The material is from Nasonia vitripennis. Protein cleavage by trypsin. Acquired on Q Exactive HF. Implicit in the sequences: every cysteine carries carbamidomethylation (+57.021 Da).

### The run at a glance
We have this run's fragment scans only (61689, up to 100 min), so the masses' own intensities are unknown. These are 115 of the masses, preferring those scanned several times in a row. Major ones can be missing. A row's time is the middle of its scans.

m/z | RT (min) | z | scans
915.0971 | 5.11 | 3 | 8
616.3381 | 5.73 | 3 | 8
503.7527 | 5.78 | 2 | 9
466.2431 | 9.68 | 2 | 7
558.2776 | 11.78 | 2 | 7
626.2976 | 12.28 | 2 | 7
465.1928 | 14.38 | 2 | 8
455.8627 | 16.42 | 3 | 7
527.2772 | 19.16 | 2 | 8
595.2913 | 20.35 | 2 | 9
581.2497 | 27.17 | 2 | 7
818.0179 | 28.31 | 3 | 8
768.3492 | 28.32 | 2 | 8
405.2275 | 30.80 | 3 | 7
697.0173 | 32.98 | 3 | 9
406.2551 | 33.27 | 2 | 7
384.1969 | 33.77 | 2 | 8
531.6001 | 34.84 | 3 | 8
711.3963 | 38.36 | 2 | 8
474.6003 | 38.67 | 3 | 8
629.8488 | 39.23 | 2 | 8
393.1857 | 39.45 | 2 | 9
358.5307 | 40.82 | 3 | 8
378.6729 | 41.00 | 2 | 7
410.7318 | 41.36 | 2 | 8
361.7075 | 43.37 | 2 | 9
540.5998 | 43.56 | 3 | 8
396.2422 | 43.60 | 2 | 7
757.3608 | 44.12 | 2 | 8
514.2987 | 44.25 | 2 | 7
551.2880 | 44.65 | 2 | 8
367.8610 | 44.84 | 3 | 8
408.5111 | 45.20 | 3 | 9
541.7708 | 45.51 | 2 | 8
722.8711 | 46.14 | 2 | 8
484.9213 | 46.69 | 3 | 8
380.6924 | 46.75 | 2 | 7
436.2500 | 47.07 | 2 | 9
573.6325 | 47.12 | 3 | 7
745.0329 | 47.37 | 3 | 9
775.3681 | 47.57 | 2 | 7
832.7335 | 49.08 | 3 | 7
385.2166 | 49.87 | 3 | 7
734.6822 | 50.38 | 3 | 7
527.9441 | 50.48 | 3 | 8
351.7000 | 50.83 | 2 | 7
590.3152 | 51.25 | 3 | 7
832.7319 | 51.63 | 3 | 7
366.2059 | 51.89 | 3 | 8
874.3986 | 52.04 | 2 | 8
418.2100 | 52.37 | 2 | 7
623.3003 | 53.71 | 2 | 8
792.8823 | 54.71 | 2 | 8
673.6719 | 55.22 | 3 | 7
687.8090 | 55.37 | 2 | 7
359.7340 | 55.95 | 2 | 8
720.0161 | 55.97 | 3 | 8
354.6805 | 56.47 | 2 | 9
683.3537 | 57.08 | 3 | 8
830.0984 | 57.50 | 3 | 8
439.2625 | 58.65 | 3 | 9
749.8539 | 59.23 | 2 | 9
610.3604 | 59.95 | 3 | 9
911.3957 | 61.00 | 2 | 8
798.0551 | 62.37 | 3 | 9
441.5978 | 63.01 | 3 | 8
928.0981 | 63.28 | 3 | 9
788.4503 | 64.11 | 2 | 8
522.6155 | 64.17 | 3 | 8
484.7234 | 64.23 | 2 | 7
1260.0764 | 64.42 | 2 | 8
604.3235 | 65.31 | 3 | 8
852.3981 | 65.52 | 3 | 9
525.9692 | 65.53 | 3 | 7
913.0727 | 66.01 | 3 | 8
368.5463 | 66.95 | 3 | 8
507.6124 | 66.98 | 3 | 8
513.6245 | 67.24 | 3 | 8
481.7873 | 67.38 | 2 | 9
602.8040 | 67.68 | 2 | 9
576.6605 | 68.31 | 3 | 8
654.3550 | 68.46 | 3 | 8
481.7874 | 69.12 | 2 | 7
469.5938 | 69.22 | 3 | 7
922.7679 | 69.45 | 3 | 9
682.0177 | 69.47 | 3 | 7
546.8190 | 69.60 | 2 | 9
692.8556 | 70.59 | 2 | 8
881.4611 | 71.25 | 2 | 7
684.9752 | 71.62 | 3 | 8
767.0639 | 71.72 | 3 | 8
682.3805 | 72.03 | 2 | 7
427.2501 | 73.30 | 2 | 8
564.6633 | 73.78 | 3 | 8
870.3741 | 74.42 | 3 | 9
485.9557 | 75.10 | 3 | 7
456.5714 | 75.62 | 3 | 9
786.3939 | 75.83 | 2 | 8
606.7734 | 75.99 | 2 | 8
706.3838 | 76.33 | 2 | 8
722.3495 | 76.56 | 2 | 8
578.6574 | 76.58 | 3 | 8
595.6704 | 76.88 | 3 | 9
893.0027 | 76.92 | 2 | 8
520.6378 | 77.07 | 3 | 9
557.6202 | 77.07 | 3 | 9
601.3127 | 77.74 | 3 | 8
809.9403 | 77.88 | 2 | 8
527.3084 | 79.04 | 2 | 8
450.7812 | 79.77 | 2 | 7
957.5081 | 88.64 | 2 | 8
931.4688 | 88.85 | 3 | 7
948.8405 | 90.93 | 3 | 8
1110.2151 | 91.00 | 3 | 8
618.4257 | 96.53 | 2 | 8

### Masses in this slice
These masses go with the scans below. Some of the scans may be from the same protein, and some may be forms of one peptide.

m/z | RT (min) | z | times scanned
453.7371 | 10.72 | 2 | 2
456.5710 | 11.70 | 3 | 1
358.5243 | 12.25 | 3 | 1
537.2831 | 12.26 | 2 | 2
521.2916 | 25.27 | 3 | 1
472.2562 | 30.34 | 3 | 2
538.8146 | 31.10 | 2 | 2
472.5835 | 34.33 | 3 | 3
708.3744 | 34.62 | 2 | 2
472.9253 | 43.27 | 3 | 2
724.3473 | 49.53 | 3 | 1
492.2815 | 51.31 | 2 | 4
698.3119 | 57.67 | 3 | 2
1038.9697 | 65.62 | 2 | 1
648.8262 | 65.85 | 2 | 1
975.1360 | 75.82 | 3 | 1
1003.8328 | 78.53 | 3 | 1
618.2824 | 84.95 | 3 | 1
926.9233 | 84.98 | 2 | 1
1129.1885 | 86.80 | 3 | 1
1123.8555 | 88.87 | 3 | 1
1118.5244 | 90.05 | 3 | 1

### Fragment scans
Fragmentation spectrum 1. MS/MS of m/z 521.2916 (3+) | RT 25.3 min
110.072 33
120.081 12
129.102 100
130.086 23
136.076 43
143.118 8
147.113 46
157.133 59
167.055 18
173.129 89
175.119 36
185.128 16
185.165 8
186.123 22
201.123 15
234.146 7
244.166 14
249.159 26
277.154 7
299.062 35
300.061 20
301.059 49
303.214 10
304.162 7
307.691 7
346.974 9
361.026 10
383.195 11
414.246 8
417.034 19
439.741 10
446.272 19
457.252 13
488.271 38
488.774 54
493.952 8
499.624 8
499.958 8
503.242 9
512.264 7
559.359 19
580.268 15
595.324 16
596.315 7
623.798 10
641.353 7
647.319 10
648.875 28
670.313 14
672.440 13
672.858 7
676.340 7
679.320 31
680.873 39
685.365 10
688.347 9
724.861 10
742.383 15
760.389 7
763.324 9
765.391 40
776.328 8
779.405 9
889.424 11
Annotated peaks:
y1-H2O+: 129.102
y1-NH3+: 130.086
y1+: 147.113
a2+: 173.129
b2+: 201.123
b5-H2O++: 277.154
y4+: 446.272
parent-CH4SO+++: 499.624
parent-CH4SO+++ isotope: 499.958
y5+: 559.359
y12-CH4SO++: 648.875
y6+: 672.440
y12++: 680.873
b6+: 685.365
b7+: 742.383
b8+: 889.424
Rank 1: SIDRVNGM[+15.9949]LLNGKK as its M+1 isotope
ID confidence: almost certain, 99%
Other contenders: none
Source protein: Polyadenylate-binding protein (100113726, A0A7M7J6Q0)

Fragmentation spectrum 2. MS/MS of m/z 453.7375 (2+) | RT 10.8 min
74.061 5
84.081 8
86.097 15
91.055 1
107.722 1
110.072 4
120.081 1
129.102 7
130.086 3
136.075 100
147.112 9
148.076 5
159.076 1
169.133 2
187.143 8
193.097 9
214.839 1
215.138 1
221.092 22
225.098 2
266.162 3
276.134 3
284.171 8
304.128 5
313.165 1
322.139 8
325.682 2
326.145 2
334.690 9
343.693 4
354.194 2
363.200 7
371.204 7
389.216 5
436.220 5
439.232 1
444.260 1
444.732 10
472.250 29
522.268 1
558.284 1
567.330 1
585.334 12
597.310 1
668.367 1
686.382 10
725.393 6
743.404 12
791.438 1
Annotated peaks:
imm. T: 74.061
imm. K-NH3: 84.081
imm. L/I: 86.097
imm. H: 110.072
y1-H2O+: 129.102
y1-NH3+: 130.086
imm. Y: 136.075
y1+: 147.112
int. GT: 159.076
int. TI-CO: 187.143
a2+: 193.097
int. TI: 215.138
b2+: 221.092
int. SH: 225.098
y2-H2O+: 266.162
y2+: 284.171
b3-H2O+: 304.128
b3+: 322.139
int. TSH: 326.145
y6-H2O++: 334.690
y6++: 343.693
y7-H2O++: 363.200
y3+: 371.204
int. ITSH: 439.232
parent-H2O++: 444.732
y4+: 472.250
y5+: 585.334
y6-H2O+: 668.367
y6+: 686.382
y7-H2O+: 725.393
y7+: 743.404
Rank 1: YGTITSHK
ID confidence: almost certain, 99%
Other contenders: none
Source protein: Polyadenylate-binding protein (100113726, A0A7M7J6Q0)

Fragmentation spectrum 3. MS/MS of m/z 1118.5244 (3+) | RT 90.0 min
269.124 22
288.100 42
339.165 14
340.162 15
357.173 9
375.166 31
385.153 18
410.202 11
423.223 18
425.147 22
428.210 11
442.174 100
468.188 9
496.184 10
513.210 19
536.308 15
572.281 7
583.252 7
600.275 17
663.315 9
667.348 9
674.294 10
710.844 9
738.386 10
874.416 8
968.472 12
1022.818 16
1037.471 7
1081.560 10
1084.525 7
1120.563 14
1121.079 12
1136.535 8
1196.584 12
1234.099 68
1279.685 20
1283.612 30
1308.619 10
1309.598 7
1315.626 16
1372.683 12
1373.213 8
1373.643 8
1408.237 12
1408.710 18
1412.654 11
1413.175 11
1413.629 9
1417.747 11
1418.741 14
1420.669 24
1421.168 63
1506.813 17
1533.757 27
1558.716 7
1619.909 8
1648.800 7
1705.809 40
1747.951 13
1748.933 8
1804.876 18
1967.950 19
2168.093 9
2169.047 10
Annotated peaks:
int. NPG: 269.124
b2+: 288.100
int. NPGA: 340.162
int. PNY: 375.166
b3+: 385.153
y3+: 423.223
b4-NH3+: 425.147
b4+: 442.174
b5-NH3+: 496.184
b5+: 513.210
y4+: 536.308
int. PGAPNY: 600.275
int. PMASLY: 663.315
y5+: 667.348
int. PNYPMA: 674.294
y12++: 710.844
y6+: 738.386
y8+: 968.472
y28+++: 1022.818
y9+: 1081.560
y19++: 1084.525
y10+: 1196.584
y22++: 1234.099
y11+: 1283.612
y23++: 1315.626
y25-NH3++: 1412.654
y12+: 1420.669
y25++: 1421.168
y13+: 1533.757
y14+: 1648.800
y15+: 1705.809
y16+: 1804.876
y17+: 1967.950
Rank 1: [+42.0106]-MNPGAPNYPMASLYVGDLHSDITEAMLFEK
ID confidence: almost certain, 99%
Other contenders: none
Source protein: Polyadenylate-binding protein (100113726, A0A7M7J6Q0)

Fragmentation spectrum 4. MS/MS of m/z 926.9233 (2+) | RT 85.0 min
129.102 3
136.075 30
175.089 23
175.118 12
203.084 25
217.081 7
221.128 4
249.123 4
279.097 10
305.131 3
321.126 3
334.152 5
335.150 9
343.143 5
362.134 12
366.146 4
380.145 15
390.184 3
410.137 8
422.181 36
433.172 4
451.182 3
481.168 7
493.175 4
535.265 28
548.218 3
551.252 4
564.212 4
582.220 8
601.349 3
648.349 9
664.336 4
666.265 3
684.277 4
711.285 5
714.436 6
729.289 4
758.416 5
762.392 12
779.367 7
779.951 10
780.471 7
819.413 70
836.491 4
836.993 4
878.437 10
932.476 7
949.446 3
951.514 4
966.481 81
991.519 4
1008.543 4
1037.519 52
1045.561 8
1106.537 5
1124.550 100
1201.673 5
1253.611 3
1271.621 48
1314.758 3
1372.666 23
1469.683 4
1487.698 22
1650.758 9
Annotated peaks:
imm. Y: 136.075
a2+: 175.089
y1+: 175.118
b2+: 203.084
int. DT: 217.081
int. TF-CO: 221.128
int. TF: 249.123
int. YD: 279.097
y2+: 335.150
int. YDT-H2O: 362.134
b3+: 366.146
int. YDT: 380.145
int. MYD: 410.137
y3+: 422.181
int. DTFS: 451.182
y4+: 535.265
b5-H2O+: 564.212
b5+: 582.220
y5+: 648.349
b6-H2O+: 711.285
b6+: 729.289
y6+: 762.392
y7+: 819.413
y8-NH3+: 949.446
y8+: 966.481
y9+: 1037.519
y10-H2O+: 1106.537
y10+: 1124.550
y11-H2O+: 1253.611
y11+: 1271.621
y12+: 1372.666
y13-H2O+: 1469.683
y13+: 1487.698
y14+: 1650.758
Rank 1: AMYDTFSAFGNILSCR
ID confidence: almost certain, 99%
Other contenders: none
Source protein: Polyadenylate-binding protein (100113726, A0A7M7J6Q0)

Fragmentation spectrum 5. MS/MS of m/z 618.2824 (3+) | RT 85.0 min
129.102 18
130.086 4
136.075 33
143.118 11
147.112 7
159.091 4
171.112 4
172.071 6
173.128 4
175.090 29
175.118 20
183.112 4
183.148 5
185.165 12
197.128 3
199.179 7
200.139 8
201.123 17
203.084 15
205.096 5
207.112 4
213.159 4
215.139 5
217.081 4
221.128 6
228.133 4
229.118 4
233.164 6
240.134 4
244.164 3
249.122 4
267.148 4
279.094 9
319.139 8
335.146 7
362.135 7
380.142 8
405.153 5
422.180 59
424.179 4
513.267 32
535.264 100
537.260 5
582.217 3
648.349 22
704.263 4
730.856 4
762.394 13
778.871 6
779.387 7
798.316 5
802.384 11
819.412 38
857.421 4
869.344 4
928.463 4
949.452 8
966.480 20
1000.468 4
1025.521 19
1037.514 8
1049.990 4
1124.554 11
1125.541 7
The same neutral mass as scan 4, at another charge and at about the same time. Recurring here: scan 4's y3+, y4+, y5+, y6+, y7+, y8+, y9+ and y10+.
Annotated peaks:
imm. Y: 136.075
int. GN: 172.071
int. LS-CO: 173.128
a2+: 175.090
y1+: 175.118
int. LS-H2O: 183.112
int. NI-CO: 200.139
int. LS: 201.123
b2+: 203.084
int. FG: 205.096
int. DT: 217.081
int. TF-CO: 221.128
int. NI: 228.133
int. TF: 249.122
int. YD: 279.094
int. FGN: 319.139
y2+: 335.146
int. YDT-H2O: 362.135
int. YDT: 380.142
y3-NH3+: 405.153
y3+: 422.180
y4+: 535.264
b5+: 582.217
y5+: 648.349
y6+: 762.394
b7-H2O+: 798.316
y7-NH3+: 802.384
y7+: 819.412
b8-H2O+: 869.344
y8-NH3+: 949.452
y8+: 966.480
y9+: 1037.514
y10+: 1124.554
Rank 1: AMYDTFSAFGNILSCR
ID confidence: almost certain, 99%
Other contenders: none
Source protein: Polyadenylate-binding protein (100113726, A0A7M7J6Q0)

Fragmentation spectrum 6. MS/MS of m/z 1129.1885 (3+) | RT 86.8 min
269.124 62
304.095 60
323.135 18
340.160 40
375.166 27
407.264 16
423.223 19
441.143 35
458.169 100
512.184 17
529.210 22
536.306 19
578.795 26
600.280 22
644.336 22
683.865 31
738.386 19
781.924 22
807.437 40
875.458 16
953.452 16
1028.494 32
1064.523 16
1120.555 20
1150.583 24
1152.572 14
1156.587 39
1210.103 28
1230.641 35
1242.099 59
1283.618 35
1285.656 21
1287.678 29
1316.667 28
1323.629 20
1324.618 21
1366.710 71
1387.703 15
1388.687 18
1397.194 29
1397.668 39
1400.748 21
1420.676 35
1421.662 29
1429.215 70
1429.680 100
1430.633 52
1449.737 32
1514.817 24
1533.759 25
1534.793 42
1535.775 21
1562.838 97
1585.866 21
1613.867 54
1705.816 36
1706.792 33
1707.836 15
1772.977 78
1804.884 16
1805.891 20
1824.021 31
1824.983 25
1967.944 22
Against scan 3, this peptide measures about 31.99 Da heavier. The peaks in common include that scan's y4+, y6+, y11+, y12+, y13+, y15+, y16+ and y17+.
Annotated peaks:
int. NPG: 269.124
b2+: 304.095
int. NPGA: 340.160
int. PNY: 375.166
y3+: 423.223
b4-NH3+: 441.143
b4+: 458.169
b5-NH3+: 512.184
b5+: 529.210
y4+: 536.306
int. PGAPNY: 600.280
y6+: 738.386
y9-NH3+: 1064.523
y22-CH4SO++: 1210.103
y22++: 1242.099
y11+: 1283.618
y23++: 1323.629
y12+: 1420.676
y13+: 1533.759
y15+: 1705.816
y16+: 1804.884
y16+ isotope: 1805.891
y17+: 1967.944
Rank 1: [+42.0106]-M[+15.9949]NPGAPNYPM[+15.9949]ASLYVGDLHSDITEAMLFEK
ID confidence: highly likely, 90%
Other contenders: none
Source protein: Polyadenylate-binding protein (100113726, A0A7M7J6Q0)

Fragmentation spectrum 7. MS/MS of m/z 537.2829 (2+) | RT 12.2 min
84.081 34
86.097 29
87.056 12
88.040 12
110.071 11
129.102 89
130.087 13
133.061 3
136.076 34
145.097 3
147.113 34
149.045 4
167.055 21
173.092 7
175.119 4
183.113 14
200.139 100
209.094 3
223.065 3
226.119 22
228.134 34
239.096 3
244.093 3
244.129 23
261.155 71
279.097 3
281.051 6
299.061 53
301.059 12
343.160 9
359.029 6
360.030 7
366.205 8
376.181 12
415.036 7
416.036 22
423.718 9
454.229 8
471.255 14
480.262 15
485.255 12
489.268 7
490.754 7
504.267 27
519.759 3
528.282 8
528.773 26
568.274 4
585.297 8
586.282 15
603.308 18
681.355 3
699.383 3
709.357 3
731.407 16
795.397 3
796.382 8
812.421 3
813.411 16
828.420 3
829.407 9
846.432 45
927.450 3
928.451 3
Annotated peaks:
imm. K-NH3: 84.081
imm. L/I: 86.097
a1+: 87.056
imm. D: 88.040
y1-H2O+: 129.102
y1-NH3+: 130.087
y1+: 147.113
a2+: 200.139
b2+: 228.134
y2-NH3+: 244.129
y2+: 261.155
b3+: 343.160
y6++: 366.205
y3+: 376.181
y7++: 423.718
b4-NH3+: 454.229
b4+: 471.255
y8++: 480.262
y4+: 489.268
parent-H2O++: 528.282
parent-NH3++: 528.773
b5-NH3+: 568.274
b5+: 585.297
y5-NH3+: 586.282
y5+: 603.308
b6-NH3+: 681.355
y6+: 731.407
b7-H2O+: 795.397
b7-NH3+: 796.382
b7+: 813.411
y7-H2O+: 828.420
y7-NH3+: 829.407
y7+: 846.432
b8+: 927.450
b8+ isotope: 928.451
Rank 1: NLDKNIDNK
ID confidence: almost certain, 99%
Other contenders: none
Source protein: Polyadenylate-binding protein (100113726, A0A7M7J6Q0)

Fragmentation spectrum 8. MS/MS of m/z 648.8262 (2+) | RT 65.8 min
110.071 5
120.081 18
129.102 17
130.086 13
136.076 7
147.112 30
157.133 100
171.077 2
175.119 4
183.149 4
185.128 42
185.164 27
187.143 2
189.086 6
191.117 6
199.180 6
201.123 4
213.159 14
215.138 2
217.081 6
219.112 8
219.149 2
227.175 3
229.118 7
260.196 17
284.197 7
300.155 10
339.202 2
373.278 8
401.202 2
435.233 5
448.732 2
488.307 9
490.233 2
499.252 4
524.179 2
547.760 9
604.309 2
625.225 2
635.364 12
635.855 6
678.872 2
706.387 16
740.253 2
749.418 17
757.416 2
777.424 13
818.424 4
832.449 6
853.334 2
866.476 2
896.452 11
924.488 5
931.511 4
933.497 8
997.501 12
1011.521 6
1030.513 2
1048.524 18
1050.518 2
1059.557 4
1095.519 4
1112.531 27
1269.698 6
Annotated peaks:
imm. F: 120.081
y1-H2O+: 129.102
y1-NH3+: 130.086
y1+: 147.112
a2+: 157.133
b2+: 185.128
int. DT-CO: 189.086
int. II-CO: 199.180
int. LD-CO: 201.123
int. DT: 217.081
int. II: 227.175
int. LD: 229.118
y2+: 260.196
b3+: 300.155
y3+: 373.278
b4+: 401.202
y7++: 448.732
y4+: 488.307
y8++: 499.252
int. M[+15.9949]NFD: 524.179
y9-H2O++: 547.760
y10-H2O++: 604.309
y6+: 749.418
y7-CH4SO+: 832.449
y7+: 896.452
y8-CH4SO+: 933.497
y8+: 997.501
y9-CH4SO+: 1048.524
y9+: 1112.531
Rank 1: ALDTM[+15.9949]NFDIIK
ID confidence: almost certain, 99%
Other contenders: none
Source protein: Polyadenylate-binding protein (100113726, A0A7M7J6Q0)
Likely also present: IVAFVGSPIQIDEKEAVK [z=3] - b2+ 213.159, b3+ 284.197, y7+ 818.424, y8+ 931.511, y11+ 1269.698

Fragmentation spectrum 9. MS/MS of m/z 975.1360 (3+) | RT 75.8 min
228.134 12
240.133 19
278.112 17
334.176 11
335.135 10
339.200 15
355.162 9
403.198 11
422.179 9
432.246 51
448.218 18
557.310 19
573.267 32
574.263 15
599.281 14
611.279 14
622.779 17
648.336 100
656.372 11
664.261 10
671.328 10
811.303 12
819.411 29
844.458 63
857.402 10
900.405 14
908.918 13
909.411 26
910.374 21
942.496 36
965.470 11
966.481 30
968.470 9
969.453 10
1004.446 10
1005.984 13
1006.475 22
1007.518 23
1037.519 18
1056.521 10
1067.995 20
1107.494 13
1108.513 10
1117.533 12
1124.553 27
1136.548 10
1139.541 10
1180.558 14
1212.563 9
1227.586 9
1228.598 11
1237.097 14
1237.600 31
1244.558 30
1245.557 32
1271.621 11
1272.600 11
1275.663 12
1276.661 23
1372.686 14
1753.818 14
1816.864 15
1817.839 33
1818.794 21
Against scan 4, the neutral mass is about 1070.55 Da heavier. The peaks in common include that scan's y3+, y7+, y8+, y9+, y10+ and y11+.
Annotated peaks:
b2+: 228.134
y3+: 422.179
y7+: 819.411
b15++: 900.405
y8+: 966.481
parent-NH3+++: 969.453
y9+: 1037.519
y10+: 1124.553
y11+: 1271.621
b12-CH4SO+: 1372.686
Rank 1: NLDKNIDNKAM[+15.9949]YDTFSAFGNILSCR
ID confidence: highly likely, 90%
Other contenders: none
Source protein: Polyadenylate-binding protein (100113726, A0A7M7J6Q0)

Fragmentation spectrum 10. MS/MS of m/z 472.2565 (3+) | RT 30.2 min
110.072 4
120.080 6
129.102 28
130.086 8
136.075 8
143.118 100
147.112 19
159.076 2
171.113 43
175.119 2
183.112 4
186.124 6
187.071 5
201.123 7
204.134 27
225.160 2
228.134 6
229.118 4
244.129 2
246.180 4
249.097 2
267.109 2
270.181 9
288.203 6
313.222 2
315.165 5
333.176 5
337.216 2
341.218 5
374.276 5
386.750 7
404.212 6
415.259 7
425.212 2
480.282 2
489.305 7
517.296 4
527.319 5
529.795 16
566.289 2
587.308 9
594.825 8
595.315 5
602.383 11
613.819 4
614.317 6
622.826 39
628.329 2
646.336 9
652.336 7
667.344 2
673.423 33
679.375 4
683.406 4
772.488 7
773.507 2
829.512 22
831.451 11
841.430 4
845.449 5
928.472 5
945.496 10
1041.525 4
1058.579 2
Annotated peaks:
y1-H2O+: 129.102
y1-NH3+: 130.086
a2+: 143.118
y1+: 147.112
int. AD-CO: 159.076
b2+: 171.113
y2-H2O+: 186.124
int. AD: 187.071
int. DL-CO: 201.123
y2+: 204.134
int. LN: 228.134
int. DL: 229.118
y3-H2O+: 315.165
y3+: 333.176
y4+: 404.212
y5+: 517.296
y10++: 529.795
b6-H2O+: 566.289
y11++: 587.308
y12-H2O++: 613.819
y12-NH3++: 614.317
y12++: 622.826
y6-H2O+: 628.329
y6+: 646.336
y8+: 831.451
y9-NH3+: 928.472
y9+: 945.496
y10+: 1058.579
Rank 1: AVADLNGKEIAEGK
ID confidence: almost certain, 99%
Other contenders: none
Source protein: Polyadenylate-binding protein (100113726, A0A7M7J6Q0)
Likely also present: LGVAIDKVK [z=2] - y2+ 246.180, b3+ 270.181, b4+ 341.218, y3+ 374.276, y4+ 489.305, y5+ 602.383, y6+ 673.423, y7+ 772.488, y8+ 829.512

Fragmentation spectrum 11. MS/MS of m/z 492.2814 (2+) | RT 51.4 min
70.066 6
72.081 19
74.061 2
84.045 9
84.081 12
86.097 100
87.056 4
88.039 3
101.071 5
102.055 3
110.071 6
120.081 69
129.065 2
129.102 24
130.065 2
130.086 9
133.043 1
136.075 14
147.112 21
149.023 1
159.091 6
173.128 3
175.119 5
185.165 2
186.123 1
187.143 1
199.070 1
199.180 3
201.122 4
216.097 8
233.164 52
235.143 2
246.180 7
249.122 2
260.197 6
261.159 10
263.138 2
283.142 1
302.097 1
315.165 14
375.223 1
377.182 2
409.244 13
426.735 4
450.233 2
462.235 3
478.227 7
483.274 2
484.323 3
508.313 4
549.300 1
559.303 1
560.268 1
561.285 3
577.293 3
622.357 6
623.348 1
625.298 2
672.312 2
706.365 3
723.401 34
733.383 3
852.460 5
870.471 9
Annotated peaks:
imm. V: 72.081
imm. T: 74.061
imm. K-NH3: 84.081
imm. L/I: 86.097
imm. N: 87.056
imm. F: 120.081
y1-H2O+: 129.102
y1-NH3+: 130.086
imm. Y: 136.075
y1+: 147.112
int. TN: 216.097
a2+: 233.164
int. VY-CO: 235.143
y2+: 246.180
int. FT: 249.122
b2+: 261.159
int. VY: 263.138
int. TNV: 315.165
int. NVY: 377.182
y3+: 409.244
y7-H2O++: 426.735
int. FTNV: 462.235
int. TNVY: 478.227
parent-H2O++: 483.274
y4+: 508.313
y5+: 622.357
y6+: 723.401
y7-H2O+: 852.460
y7+: 870.471
Rank 1: LFTNVYVK
ID confidence: almost certain, 99%
Other contenders: none
Source protein: Polyadenylate-binding protein (100113726, A0A7M7J6Q0)

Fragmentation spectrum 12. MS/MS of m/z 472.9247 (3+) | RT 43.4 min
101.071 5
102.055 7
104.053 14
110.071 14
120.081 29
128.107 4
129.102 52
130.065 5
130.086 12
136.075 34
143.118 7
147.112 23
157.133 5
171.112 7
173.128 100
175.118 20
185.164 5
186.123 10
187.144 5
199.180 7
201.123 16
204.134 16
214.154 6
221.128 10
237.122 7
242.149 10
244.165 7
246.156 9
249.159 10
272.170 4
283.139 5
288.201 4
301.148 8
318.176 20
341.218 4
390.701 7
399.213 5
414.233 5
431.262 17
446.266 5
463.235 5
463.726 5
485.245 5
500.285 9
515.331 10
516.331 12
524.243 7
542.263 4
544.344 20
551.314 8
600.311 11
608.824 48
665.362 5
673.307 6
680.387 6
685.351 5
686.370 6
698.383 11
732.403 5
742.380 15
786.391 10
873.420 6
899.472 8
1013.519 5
Annotated peaks:
imm. M: 104.053
y1-H2O+: 129.102
y1-NH3+: 130.086
y1+: 147.112
a2+: 173.128
y2-H2O+: 186.123
b2+: 201.123
y2+: 204.134
y3-NH3+: 301.148
y3+: 318.176
int. LLN: 341.218
y4-NH3+: 414.233
y4+: 431.262
b9-NH3++: 485.245
y5+: 544.344
y10++: 551.314
y11-NH3++: 600.311
y11++: 608.824
y12++: 665.362
y7+: 732.403
b7+: 742.380
b8+: 873.420
Rank 1: SIDRVNGMLLNGK
ID confidence: almost certain, 99%
Other contenders: none
Source protein: Polyadenylate-binding protein (100113726, A0A7M7J6Q0)

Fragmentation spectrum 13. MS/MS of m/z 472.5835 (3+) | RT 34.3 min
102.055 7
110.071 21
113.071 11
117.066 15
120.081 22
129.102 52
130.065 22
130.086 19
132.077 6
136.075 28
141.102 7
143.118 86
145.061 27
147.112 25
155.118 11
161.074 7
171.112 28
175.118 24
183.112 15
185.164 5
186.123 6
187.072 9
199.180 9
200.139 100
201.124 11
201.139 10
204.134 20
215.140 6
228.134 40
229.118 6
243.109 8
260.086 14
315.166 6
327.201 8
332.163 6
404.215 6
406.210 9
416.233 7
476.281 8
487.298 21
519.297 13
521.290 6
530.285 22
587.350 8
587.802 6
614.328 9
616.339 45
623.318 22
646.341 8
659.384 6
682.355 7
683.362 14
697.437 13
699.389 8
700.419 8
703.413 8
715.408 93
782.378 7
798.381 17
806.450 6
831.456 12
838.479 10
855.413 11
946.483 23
Compared with scan 10, this peptide measures about 0.98 Da heavier. Shared peaks include that scan's b2+, y1+, y2+, y4+, y6+ and y8+. Moved by the same mass, divided by the ion's charge: scan 10's y9+ to 946.483, y10++ to 530.285, y11++ to 587.802, y12++ to 623.318.
Annotated peaks:
imm. E: 102.055
y1-H2O+: 129.102
y1-NH3+: 130.086
a2+: 143.118
y1+: 147.112
b2+: 171.112
y2-H2O+: 186.123
y2+: 204.134
y3-H2O+: 315.166
y4+: 404.215
y8++: 416.233
y10++: 530.285
y11++: 587.802
y12++: 623.318
y6+: 646.341
y8+: 831.456
y9+: 946.483
Rank 1: AVADLN[+0.9840]GKEIAEGK
ID confidence: almost certain, 99%
Other contenders: none
Source protein: Polyadenylate-binding protein (100113726, A0A7M7J6Q0)

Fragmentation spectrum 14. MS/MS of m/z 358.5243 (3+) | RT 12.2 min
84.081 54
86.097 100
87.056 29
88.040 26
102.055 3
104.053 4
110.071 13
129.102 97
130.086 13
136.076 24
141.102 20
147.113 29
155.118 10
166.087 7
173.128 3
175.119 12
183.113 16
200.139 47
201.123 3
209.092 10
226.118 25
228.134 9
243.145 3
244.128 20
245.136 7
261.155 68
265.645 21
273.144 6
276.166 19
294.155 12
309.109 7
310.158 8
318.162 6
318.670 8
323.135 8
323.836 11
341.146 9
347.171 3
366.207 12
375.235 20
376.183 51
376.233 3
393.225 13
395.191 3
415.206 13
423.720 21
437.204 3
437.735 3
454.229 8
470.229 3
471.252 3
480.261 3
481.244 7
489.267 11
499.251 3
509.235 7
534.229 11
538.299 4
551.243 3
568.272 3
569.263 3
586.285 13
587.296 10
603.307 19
The same neutral mass as scan 7, in a different charge state and at about the same time. Shared peaks include that scan's y1+, y2+, y3+, y4+, y5+, y6++, y7++ and y8++.
Annotated peaks:
imm. K-NH3: 84.081
imm. L/I: 86.097
a1+: 87.056
imm. D: 88.040
y1-H2O+: 129.102
y1-NH3+: 130.086
y1+: 147.113
a2+: 200.139
b2+: 228.134
y2-H2O+: 243.145
y2-NH3+: 244.128
y4++: 245.136
y2+: 261.155
y6++: 366.207
y3+: 376.183
y7-NH3++: 415.206
y7++: 423.720
b4-NH3+: 454.229
b4+: 471.252
y8++: 480.261
y4+: 489.267
b5-NH3+: 568.272
y5-NH3+: 586.285
y5+: 603.307
Rank 1: NLDKNIDNK
ID confidence: almost certain, 99%
Other contenders: none
Source protein: Polyadenylate-binding protein (100113726, A0A7M7J6Q0)

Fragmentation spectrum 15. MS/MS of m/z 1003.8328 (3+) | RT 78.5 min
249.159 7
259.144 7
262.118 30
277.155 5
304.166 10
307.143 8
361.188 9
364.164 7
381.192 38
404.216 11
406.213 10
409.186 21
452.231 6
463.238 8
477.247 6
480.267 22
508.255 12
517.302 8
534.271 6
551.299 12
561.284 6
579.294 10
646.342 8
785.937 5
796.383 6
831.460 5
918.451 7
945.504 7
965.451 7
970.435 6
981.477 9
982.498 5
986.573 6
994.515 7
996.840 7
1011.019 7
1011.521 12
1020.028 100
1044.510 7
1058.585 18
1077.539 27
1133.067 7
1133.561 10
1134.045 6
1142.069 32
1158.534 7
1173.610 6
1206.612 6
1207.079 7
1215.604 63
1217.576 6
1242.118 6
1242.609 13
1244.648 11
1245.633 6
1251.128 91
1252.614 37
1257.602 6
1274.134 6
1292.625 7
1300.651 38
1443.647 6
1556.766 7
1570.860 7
Annotated peaks:
b3+: 262.118
int. GFV: 304.166
a4+: 381.192
y4+: 404.216
b4+: 409.186
b5+: 508.255
y5+: 517.302
a6+: 551.299
b6-H2O+: 561.284
b6+: 579.294
y6+: 646.342
y15++: 785.937
y8+: 831.460
b18++: 918.451
y9+: 945.504
b9+: 970.435
y20-H2O++: 1011.019
y20-NH3++: 1011.521
y20++: 1020.028
y10+: 1058.585
y21++: 1077.539
y22-H2O++: 1133.067
y22-NH3++: 1133.561
y22++: 1142.069
y11+: 1173.610
y23-H2O++: 1206.612
y23-NH3++: 1207.079
y23++: 1215.604
y24-H2O++: 1242.118
y24-NH3++: 1242.609
y12+: 1244.648
y24++: 1251.128
y25++: 1300.651
y15+: 1570.860
Rank 1: GFGFVAFEDPNAADRAVADLNGKEIAEGK as its M+1 isotope
ID confidence: almost certain, 99%
Other contenders: none
Source protein: Polyadenylate-binding protein (100113726, A0A7M7J6Q0)

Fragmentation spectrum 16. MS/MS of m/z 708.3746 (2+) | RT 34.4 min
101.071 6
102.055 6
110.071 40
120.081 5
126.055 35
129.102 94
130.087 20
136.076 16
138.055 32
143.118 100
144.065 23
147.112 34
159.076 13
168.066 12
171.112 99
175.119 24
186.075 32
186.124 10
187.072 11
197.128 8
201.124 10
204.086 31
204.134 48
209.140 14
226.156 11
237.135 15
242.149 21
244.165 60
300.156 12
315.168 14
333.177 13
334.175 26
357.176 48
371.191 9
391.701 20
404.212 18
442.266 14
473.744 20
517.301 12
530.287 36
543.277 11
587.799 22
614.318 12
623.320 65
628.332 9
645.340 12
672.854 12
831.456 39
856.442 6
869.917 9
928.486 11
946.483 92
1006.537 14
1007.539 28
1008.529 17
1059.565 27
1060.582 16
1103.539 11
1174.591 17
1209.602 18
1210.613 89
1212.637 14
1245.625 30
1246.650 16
Same neutral mass as scan 13, at another charge and at about the same time. Shared peaks include scan 13's y1+, y2+, y4+, y8+, y9+, y10++, y11++ and y12++.
Annotated peaks:
imm. E: 102.055
y1-H2O+: 129.102
y1-NH3+: 130.087
a2+: 143.118
y1+: 147.112
int. AD-CO: 159.076
b2+: 171.112
y2-H2O+: 186.124
int. AD: 187.072
y2+: 204.134
b3+: 242.149
int. ADL: 300.156
y3-H2O+: 315.168
y3+: 333.177
b4+: 357.176
int. IAEG: 371.191
y4+: 404.212
int. KEIA: 442.266
y9++: 473.744
y5+: 517.301
y10++: 530.287
y11++: 587.799
y12-H2O++: 614.318
y12++: 623.320
y6-H2O+: 628.332
y13++: 672.854
y8+: 831.456
y9+: 946.483
y10+: 1059.565
y11+: 1174.591
y12+: 1245.625
Rank 1: AVADLN[+0.9840]GKEIAEGK
ID confidence: almost certain, 99%
Other contenders: none
Source protein: Polyadenylate-binding protein (100113726, A0A7M7J6Q0)

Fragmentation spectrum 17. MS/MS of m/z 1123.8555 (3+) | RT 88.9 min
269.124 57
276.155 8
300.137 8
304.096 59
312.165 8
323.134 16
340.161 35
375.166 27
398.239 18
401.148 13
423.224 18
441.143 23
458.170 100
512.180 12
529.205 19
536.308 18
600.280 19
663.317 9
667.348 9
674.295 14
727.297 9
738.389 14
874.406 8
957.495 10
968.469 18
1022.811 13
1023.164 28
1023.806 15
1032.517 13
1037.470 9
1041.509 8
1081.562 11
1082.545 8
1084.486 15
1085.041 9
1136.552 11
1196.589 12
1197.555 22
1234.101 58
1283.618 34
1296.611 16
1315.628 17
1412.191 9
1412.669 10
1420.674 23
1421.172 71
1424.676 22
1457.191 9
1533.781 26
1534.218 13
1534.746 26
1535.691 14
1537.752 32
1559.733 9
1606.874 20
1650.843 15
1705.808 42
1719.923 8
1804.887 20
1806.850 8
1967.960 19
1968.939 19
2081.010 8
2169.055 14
Relative to scan 6, this peptide measures about 16.00 Da lighter. Shared peaks include scan 6's y4+, y6+, y11+, y12+, y13+, y15+, y16+ and y17+. Moved by the same mass, divided by the ion's charge: that scan's y22++ to 1234.101, y23++ to 1315.628.
Annotated peaks:
int. NPG: 269.124
y2+: 276.155
int. PMA: 300.137
b2+: 304.096
int. NPGA: 340.161
int. PNY: 375.166
b3+: 401.148
y3+: 423.224
b4-NH3+: 441.143
b4+: 458.170
b5-NH3+: 512.180
b5+: 529.205
y4+: 536.308
int. PGAPNY: 600.280
int. PMASLY: 663.317
y5+: 667.348
int. PNYPMA: 674.295
y6+: 738.389
y8+: 968.469
y18-NH3++: 1032.517
y9+: 1081.562
y10+: 1196.589
y22++: 1234.101
y11+: 1283.618
y23++: 1315.628
y25-H2O++: 1412.191
y25-NH3++: 1412.669
y12+: 1420.674
y25++: 1421.172
y13+: 1533.781
y15+: 1705.808
y16+: 1804.887
y17+: 1967.960
y18+: 2081.010
Rank 1: [+42.0106]-M[+15.9949]NPGAPNYPMASLYVGDLHSDITEAMLFEK
ID confidence: almost certain, 99%
Other contenders: none
Source protein: Polyadenylate-binding protein (100113726, A0A7M7J6Q0)

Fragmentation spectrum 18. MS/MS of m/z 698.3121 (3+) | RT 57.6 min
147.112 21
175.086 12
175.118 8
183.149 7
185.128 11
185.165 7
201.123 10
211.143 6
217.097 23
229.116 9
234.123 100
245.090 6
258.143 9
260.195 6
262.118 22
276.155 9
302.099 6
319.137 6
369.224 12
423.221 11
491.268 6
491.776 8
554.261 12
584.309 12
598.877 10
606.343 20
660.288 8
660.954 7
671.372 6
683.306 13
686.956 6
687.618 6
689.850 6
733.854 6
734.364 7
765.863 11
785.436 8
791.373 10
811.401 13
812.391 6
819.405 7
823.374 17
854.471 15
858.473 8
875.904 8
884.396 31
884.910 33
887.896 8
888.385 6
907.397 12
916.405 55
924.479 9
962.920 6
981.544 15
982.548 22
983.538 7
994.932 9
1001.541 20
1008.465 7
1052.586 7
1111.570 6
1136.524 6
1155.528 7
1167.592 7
Annotated peaks:
y1+: 147.112
a2+: 234.123
b2-NH3+: 245.090
y2-H2O+: 258.143
b2+: 262.118
y2+: 276.155
int. GED: 302.099
b3+: 319.137
y3+: 423.221
y4+: 554.261
y9++: 584.309
y5+: 683.306
y12++: 765.863
y13-CH4SO++: 791.373
y6+: 811.401
y13++: 823.374
y14++: 887.896
y15-H2O++: 907.397
y15++: 916.405
y7+: 924.479
y8+: 1052.586
y9+: 1167.592
Rank 1: NFGEDM[+15.9949]TDDKLKEMFEK
ID confidence: almost certain, 99%
Other contenders: none
Source protein: Polyadenylate-binding protein (100113726, A0A7M7J6Q0)

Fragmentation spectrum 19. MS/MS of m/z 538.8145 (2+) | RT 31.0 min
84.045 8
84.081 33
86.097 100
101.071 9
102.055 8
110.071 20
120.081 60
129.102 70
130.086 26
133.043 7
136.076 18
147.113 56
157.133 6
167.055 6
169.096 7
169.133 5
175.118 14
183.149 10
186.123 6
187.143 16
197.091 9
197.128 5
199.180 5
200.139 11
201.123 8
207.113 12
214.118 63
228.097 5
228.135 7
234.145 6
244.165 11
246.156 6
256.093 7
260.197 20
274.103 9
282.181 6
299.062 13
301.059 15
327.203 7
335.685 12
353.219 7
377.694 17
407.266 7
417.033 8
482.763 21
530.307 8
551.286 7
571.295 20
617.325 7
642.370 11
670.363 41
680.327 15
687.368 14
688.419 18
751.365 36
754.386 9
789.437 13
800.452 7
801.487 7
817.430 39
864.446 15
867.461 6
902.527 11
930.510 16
Annotated peaks:
imm. K-NH3: 84.081
imm. L/I: 86.097
imm. F: 120.081
y1-H2O+: 129.102
y1-NH3+: 130.086
y1+: 147.113
y2+: 260.197
b7++: 335.685
y3+: 407.266
b6+: 571.295
a7+: 642.370
b7+: 670.363
a8+: 789.437
b8+: 817.430
b9+: 930.510
Rank 1: RSGVGNVFIK
ID confidence: highly likely, 90%
Other contenders: none
Source protein: Polyadenylate-binding protein (100113726, A0A7M7J6Q0)
Likely also present: VNIAEAM[+15.9949]VSK [z=2] - b2+ 214.118, y2+ 234.145, b3+ 327.203, y5+ 551.286, y6+ 680.327, y7+ 751.365, y8+ 864.446

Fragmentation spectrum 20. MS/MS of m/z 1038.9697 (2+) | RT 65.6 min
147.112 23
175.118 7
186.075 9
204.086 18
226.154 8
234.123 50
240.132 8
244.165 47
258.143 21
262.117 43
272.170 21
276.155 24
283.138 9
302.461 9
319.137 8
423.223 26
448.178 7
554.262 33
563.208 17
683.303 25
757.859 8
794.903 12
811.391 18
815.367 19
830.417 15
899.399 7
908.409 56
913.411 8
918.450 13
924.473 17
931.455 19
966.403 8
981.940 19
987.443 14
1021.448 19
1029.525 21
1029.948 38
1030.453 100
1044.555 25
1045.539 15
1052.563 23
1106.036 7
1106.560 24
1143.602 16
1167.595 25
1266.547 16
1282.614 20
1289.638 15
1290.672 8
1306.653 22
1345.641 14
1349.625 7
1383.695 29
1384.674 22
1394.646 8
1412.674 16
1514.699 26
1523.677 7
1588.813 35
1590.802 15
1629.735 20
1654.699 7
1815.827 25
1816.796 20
Against scan 18, this peptide measures about 15.99 Da lighter. The peaks in common include scan 18's y2+, y3+, y4+, y5+, y6+, y7+, y8+ and y9+. Moved by the same mass, divided by the ion's charge: that scan's y12++ to 757.859, y13++ to 815.367, y15++ to 908.409.
Annotated peaks:
y1+: 147.112
a2+: 234.123
y2-H2O+: 258.143
b2+: 262.117
y2+: 276.155
b3+: 319.137
y3+: 423.223
b4+: 448.178
y4+: 554.262
b5+: 563.208
y5+: 683.303
y12++: 757.859
y6+: 811.391
y13++: 815.367
y15-H2O++: 899.399
y15++: 908.409
y7+: 924.473
y16++: 981.940
parent-H2O++: 1029.948
parent-NH3++: 1030.453
y8+: 1052.563
y9+: 1167.595
b11+: 1266.547
y10+: 1282.614
y11+: 1383.695
b12+: 1394.646
y12+: 1514.699
b13+: 1523.677
y13+: 1629.735
b14+: 1654.699
y15+: 1815.827
Rank 1: NFGEDMTDDKLKEMFEK
ID confidence: almost certain, 99%
Other contenders: none
Source protein: Polyadenylate-binding protein (100113726, A0A7M7J6Q0)

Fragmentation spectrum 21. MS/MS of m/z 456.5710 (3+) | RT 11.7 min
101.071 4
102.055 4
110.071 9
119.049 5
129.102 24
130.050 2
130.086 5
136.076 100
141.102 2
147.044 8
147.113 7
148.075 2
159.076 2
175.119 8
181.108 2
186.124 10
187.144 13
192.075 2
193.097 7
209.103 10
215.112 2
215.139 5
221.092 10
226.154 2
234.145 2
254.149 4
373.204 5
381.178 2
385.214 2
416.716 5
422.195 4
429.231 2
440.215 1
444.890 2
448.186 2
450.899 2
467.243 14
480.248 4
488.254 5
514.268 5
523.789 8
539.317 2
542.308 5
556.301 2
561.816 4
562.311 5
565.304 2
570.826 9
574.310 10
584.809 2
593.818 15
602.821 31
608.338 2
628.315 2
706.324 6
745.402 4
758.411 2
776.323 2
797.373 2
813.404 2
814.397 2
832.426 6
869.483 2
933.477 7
Compared with scan 2, the neutral mass is about 461.23 Da heavier. Recurring here: that scan's b2+ and y1+. Moved by the same mass, divided by the ion's charge: scan 2's y2+ to 745.402 (y6+ here), y3+ to 832.426 (y7+ here), y4+ to 933.477 (y8+ here), y6++ to 574.310 (y10++ here).
Annotated peaks:
imm. H: 110.071
y1-H2O+: 129.102
y1-NH3+: 130.086
imm. Y: 136.076
y1+: 147.113
int. GT: 159.076
int. TI-CO: 187.144
a2+: 193.097
int. TI: 215.139
b2+: 221.092
y2+: 234.145
y6++: 373.204
y3+: 381.178
y7++: 416.716
parent-NH3+++: 450.899
y8++: 467.243
y4+: 480.248
y9++: 523.789
y10-CH4SO++: 542.308
y10-H2O++: 565.304
y10++: 574.310
y11-H2O++: 593.818
y11++: 602.821
y5+: 608.338
y6+: 745.402
y7+: 832.426
y8-CH4SO+: 869.483
y8+: 933.477
Rank 1: YGTITSHKVM[+15.9949]SK
ID confidence: almost certain, 99%
Other contenders: none
Source protein: Polyadenylate-binding protein (100113726, A0A7M7J6Q0)

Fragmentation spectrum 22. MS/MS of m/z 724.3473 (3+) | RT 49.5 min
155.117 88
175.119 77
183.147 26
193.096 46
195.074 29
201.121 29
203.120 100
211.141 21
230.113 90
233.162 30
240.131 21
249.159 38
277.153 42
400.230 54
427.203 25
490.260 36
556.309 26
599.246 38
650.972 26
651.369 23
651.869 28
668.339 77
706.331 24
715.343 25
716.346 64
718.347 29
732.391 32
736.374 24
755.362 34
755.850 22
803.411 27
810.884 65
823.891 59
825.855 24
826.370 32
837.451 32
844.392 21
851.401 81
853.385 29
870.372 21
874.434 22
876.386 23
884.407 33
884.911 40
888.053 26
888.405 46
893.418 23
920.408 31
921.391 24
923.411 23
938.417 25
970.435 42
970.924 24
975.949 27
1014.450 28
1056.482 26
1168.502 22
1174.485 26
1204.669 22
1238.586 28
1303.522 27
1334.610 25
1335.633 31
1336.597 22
Annotated peaks:
y1+: 175.119
a2+: 193.096
y4+: 490.260
y6+: 732.391
y13++: 755.362
y14++: 823.891
b16++: 884.407
b16++ isotope: 884.911
Rank 1: GYGFVHFETEEAANKSIDR as its M+1 isotope
ID confidence: more likely than not, 80%
Other contenders: none
Source protein: Polyadenylate-binding protein (100113726, A0A7M7J6Q0), if the peptide is right

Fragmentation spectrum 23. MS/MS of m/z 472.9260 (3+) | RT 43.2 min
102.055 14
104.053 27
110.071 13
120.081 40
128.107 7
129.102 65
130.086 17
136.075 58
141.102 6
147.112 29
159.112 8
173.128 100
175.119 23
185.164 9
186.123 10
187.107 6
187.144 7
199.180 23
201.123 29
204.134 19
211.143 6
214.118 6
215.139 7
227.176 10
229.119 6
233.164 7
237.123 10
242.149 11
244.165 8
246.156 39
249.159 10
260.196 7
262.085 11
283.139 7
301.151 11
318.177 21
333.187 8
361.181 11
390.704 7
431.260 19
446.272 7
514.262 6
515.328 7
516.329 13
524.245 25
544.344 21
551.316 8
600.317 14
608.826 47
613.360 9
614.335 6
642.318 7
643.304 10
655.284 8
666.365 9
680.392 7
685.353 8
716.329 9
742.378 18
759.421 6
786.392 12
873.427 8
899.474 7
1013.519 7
The same precursor as scan 12 and at about the same time. Recurring here: scan 12's b8+, y1+, y2+, y3+, y4+, y5+, y10++ and y11++.
Annotated peaks:
imm. M: 104.053
y1-H2O+: 129.102
y1-NH3+: 130.086
y1+: 147.112
a2+: 173.128
y2-H2O+: 186.123
y2-NH3+: 187.107
b2+: 201.123
y2+: 204.134
y3-NH3+: 301.151
y3+: 318.177
y4+: 431.260
y5+: 544.344
y10++: 551.316
y11-NH3++: 600.317
y11++: 608.826
b7+: 742.378
b8+: 873.427
Rank 1: SIDRVNGMLLNGK
ID confidence: almost certain, 99%
Other contenders: none
Source protein: Polyadenylate-binding protein (100113726, A0A7M7J6Q0)

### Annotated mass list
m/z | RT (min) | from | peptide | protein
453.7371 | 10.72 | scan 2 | YGTITSHK | Polyadenylate-binding protein (A0A7M7J6Q0)
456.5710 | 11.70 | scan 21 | YGTITSHKVM[+15.9949]SK | Polyadenylate-binding protein (A0A7M7J6Q0)
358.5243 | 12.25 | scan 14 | NLDKNIDNK | Polyadenylate-binding protein (A0A7M7J6Q0)
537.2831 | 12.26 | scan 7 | NLDKNIDNK | Polyadenylate-binding protein (A0A7M7J6Q0)
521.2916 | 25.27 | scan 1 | SIDRVNGM[+15.9949]LLNGKK as its M+1 isotope | Polyadenylate-binding protein (A0A7M7J6Q0)
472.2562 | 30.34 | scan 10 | AVADLNGKEIAEGK | Polyadenylate-binding protein (A0A7M7J6Q0)
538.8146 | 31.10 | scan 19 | RSGVGNVFIK | Polyadenylate-binding protein (A0A7M7J6Q0)
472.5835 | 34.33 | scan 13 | AVADLN[+0.9840]GKEIAEGK | Polyadenylate-binding protein (A0A7M7J6Q0)
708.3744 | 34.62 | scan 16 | AVADLN[+0.9840]GKEIAEGK | Polyadenylate-binding protein (A0A7M7J6Q0)
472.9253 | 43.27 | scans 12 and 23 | SIDRVNGMLLNGK | Polyadenylate-binding protein (A0A7M7J6Q0)
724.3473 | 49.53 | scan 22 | GYGFVHFETEEAANKSIDR as its M+1 isotope (uncertain) | Polyadenylate-binding protein (A0A7M7J6Q0), if the peptide is right
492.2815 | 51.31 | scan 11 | LFTNVYVK | Polyadenylate-binding protein (A0A7M7J6Q0)
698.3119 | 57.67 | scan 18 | NFGEDM[+15.9949]TDDKLKEMFEK | Polyadenylate-binding protein (A0A7M7J6Q0)
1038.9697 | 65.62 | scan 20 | NFGEDMTDDKLKEMFEK | Polyadenylate-binding protein (A0A7M7J6Q0)
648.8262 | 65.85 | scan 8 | ALDTM[+15.9949]NFDIIK | Polyadenylate-binding protein (A0A7M7J6Q0)
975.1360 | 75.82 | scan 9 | NLDKNIDNKAM[+15.9949]YDTFSAFGNILSCR | Polyadenylate-binding protein (A0A7M7J6Q0)
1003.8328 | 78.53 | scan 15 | GFGFVAFEDPNAADRAVADLNGKEIAEGK as its M+1 isotope | Polyadenylate-binding protein (A0A7M7J6Q0)
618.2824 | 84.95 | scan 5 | AMYDTFSAFGNILSCR | Polyadenylate-binding protein (A0A7M7J6Q0)
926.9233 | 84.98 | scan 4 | AMYDTFSAFGNILSCR | Polyadenylate-binding protein (A0A7M7J6Q0)
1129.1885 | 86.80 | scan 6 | [+42.0106]-M[+15.9949]NPGAPNYPM[+15.9949]ASLYVGDLHSDITEAMLFEK | Polyadenylate-binding protein (A0A7M7J6Q0)
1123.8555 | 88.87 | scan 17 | [+42.0106]-M[+15.9949]NPGAPNYPMASLYVGDLHSDITEAMLFEK | Polyadenylate-binding protein (A0A7M7J6Q0)
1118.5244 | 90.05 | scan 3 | [+42.0106]-MNPGAPNYPMASLYVGDLHSDITEAMLFEK | Polyadenylate-binding protein (A0A7M7J6Q0)

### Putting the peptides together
- Scans 1, 2, 3, 4, 5, 6, 7, 8, 9, 10, 11, 12, 13, 14, 15, 16, 17, 18, 19, 20, 21 and 23: 14 peptides of Polyadenylate-binding protein (100113726, A0A7M7J6Q0). These scans cover residues 1-30, 68-78, 95-129, 155-168, 190-226 and 233-261 of its 627 residues. Scan 22 may belong here too.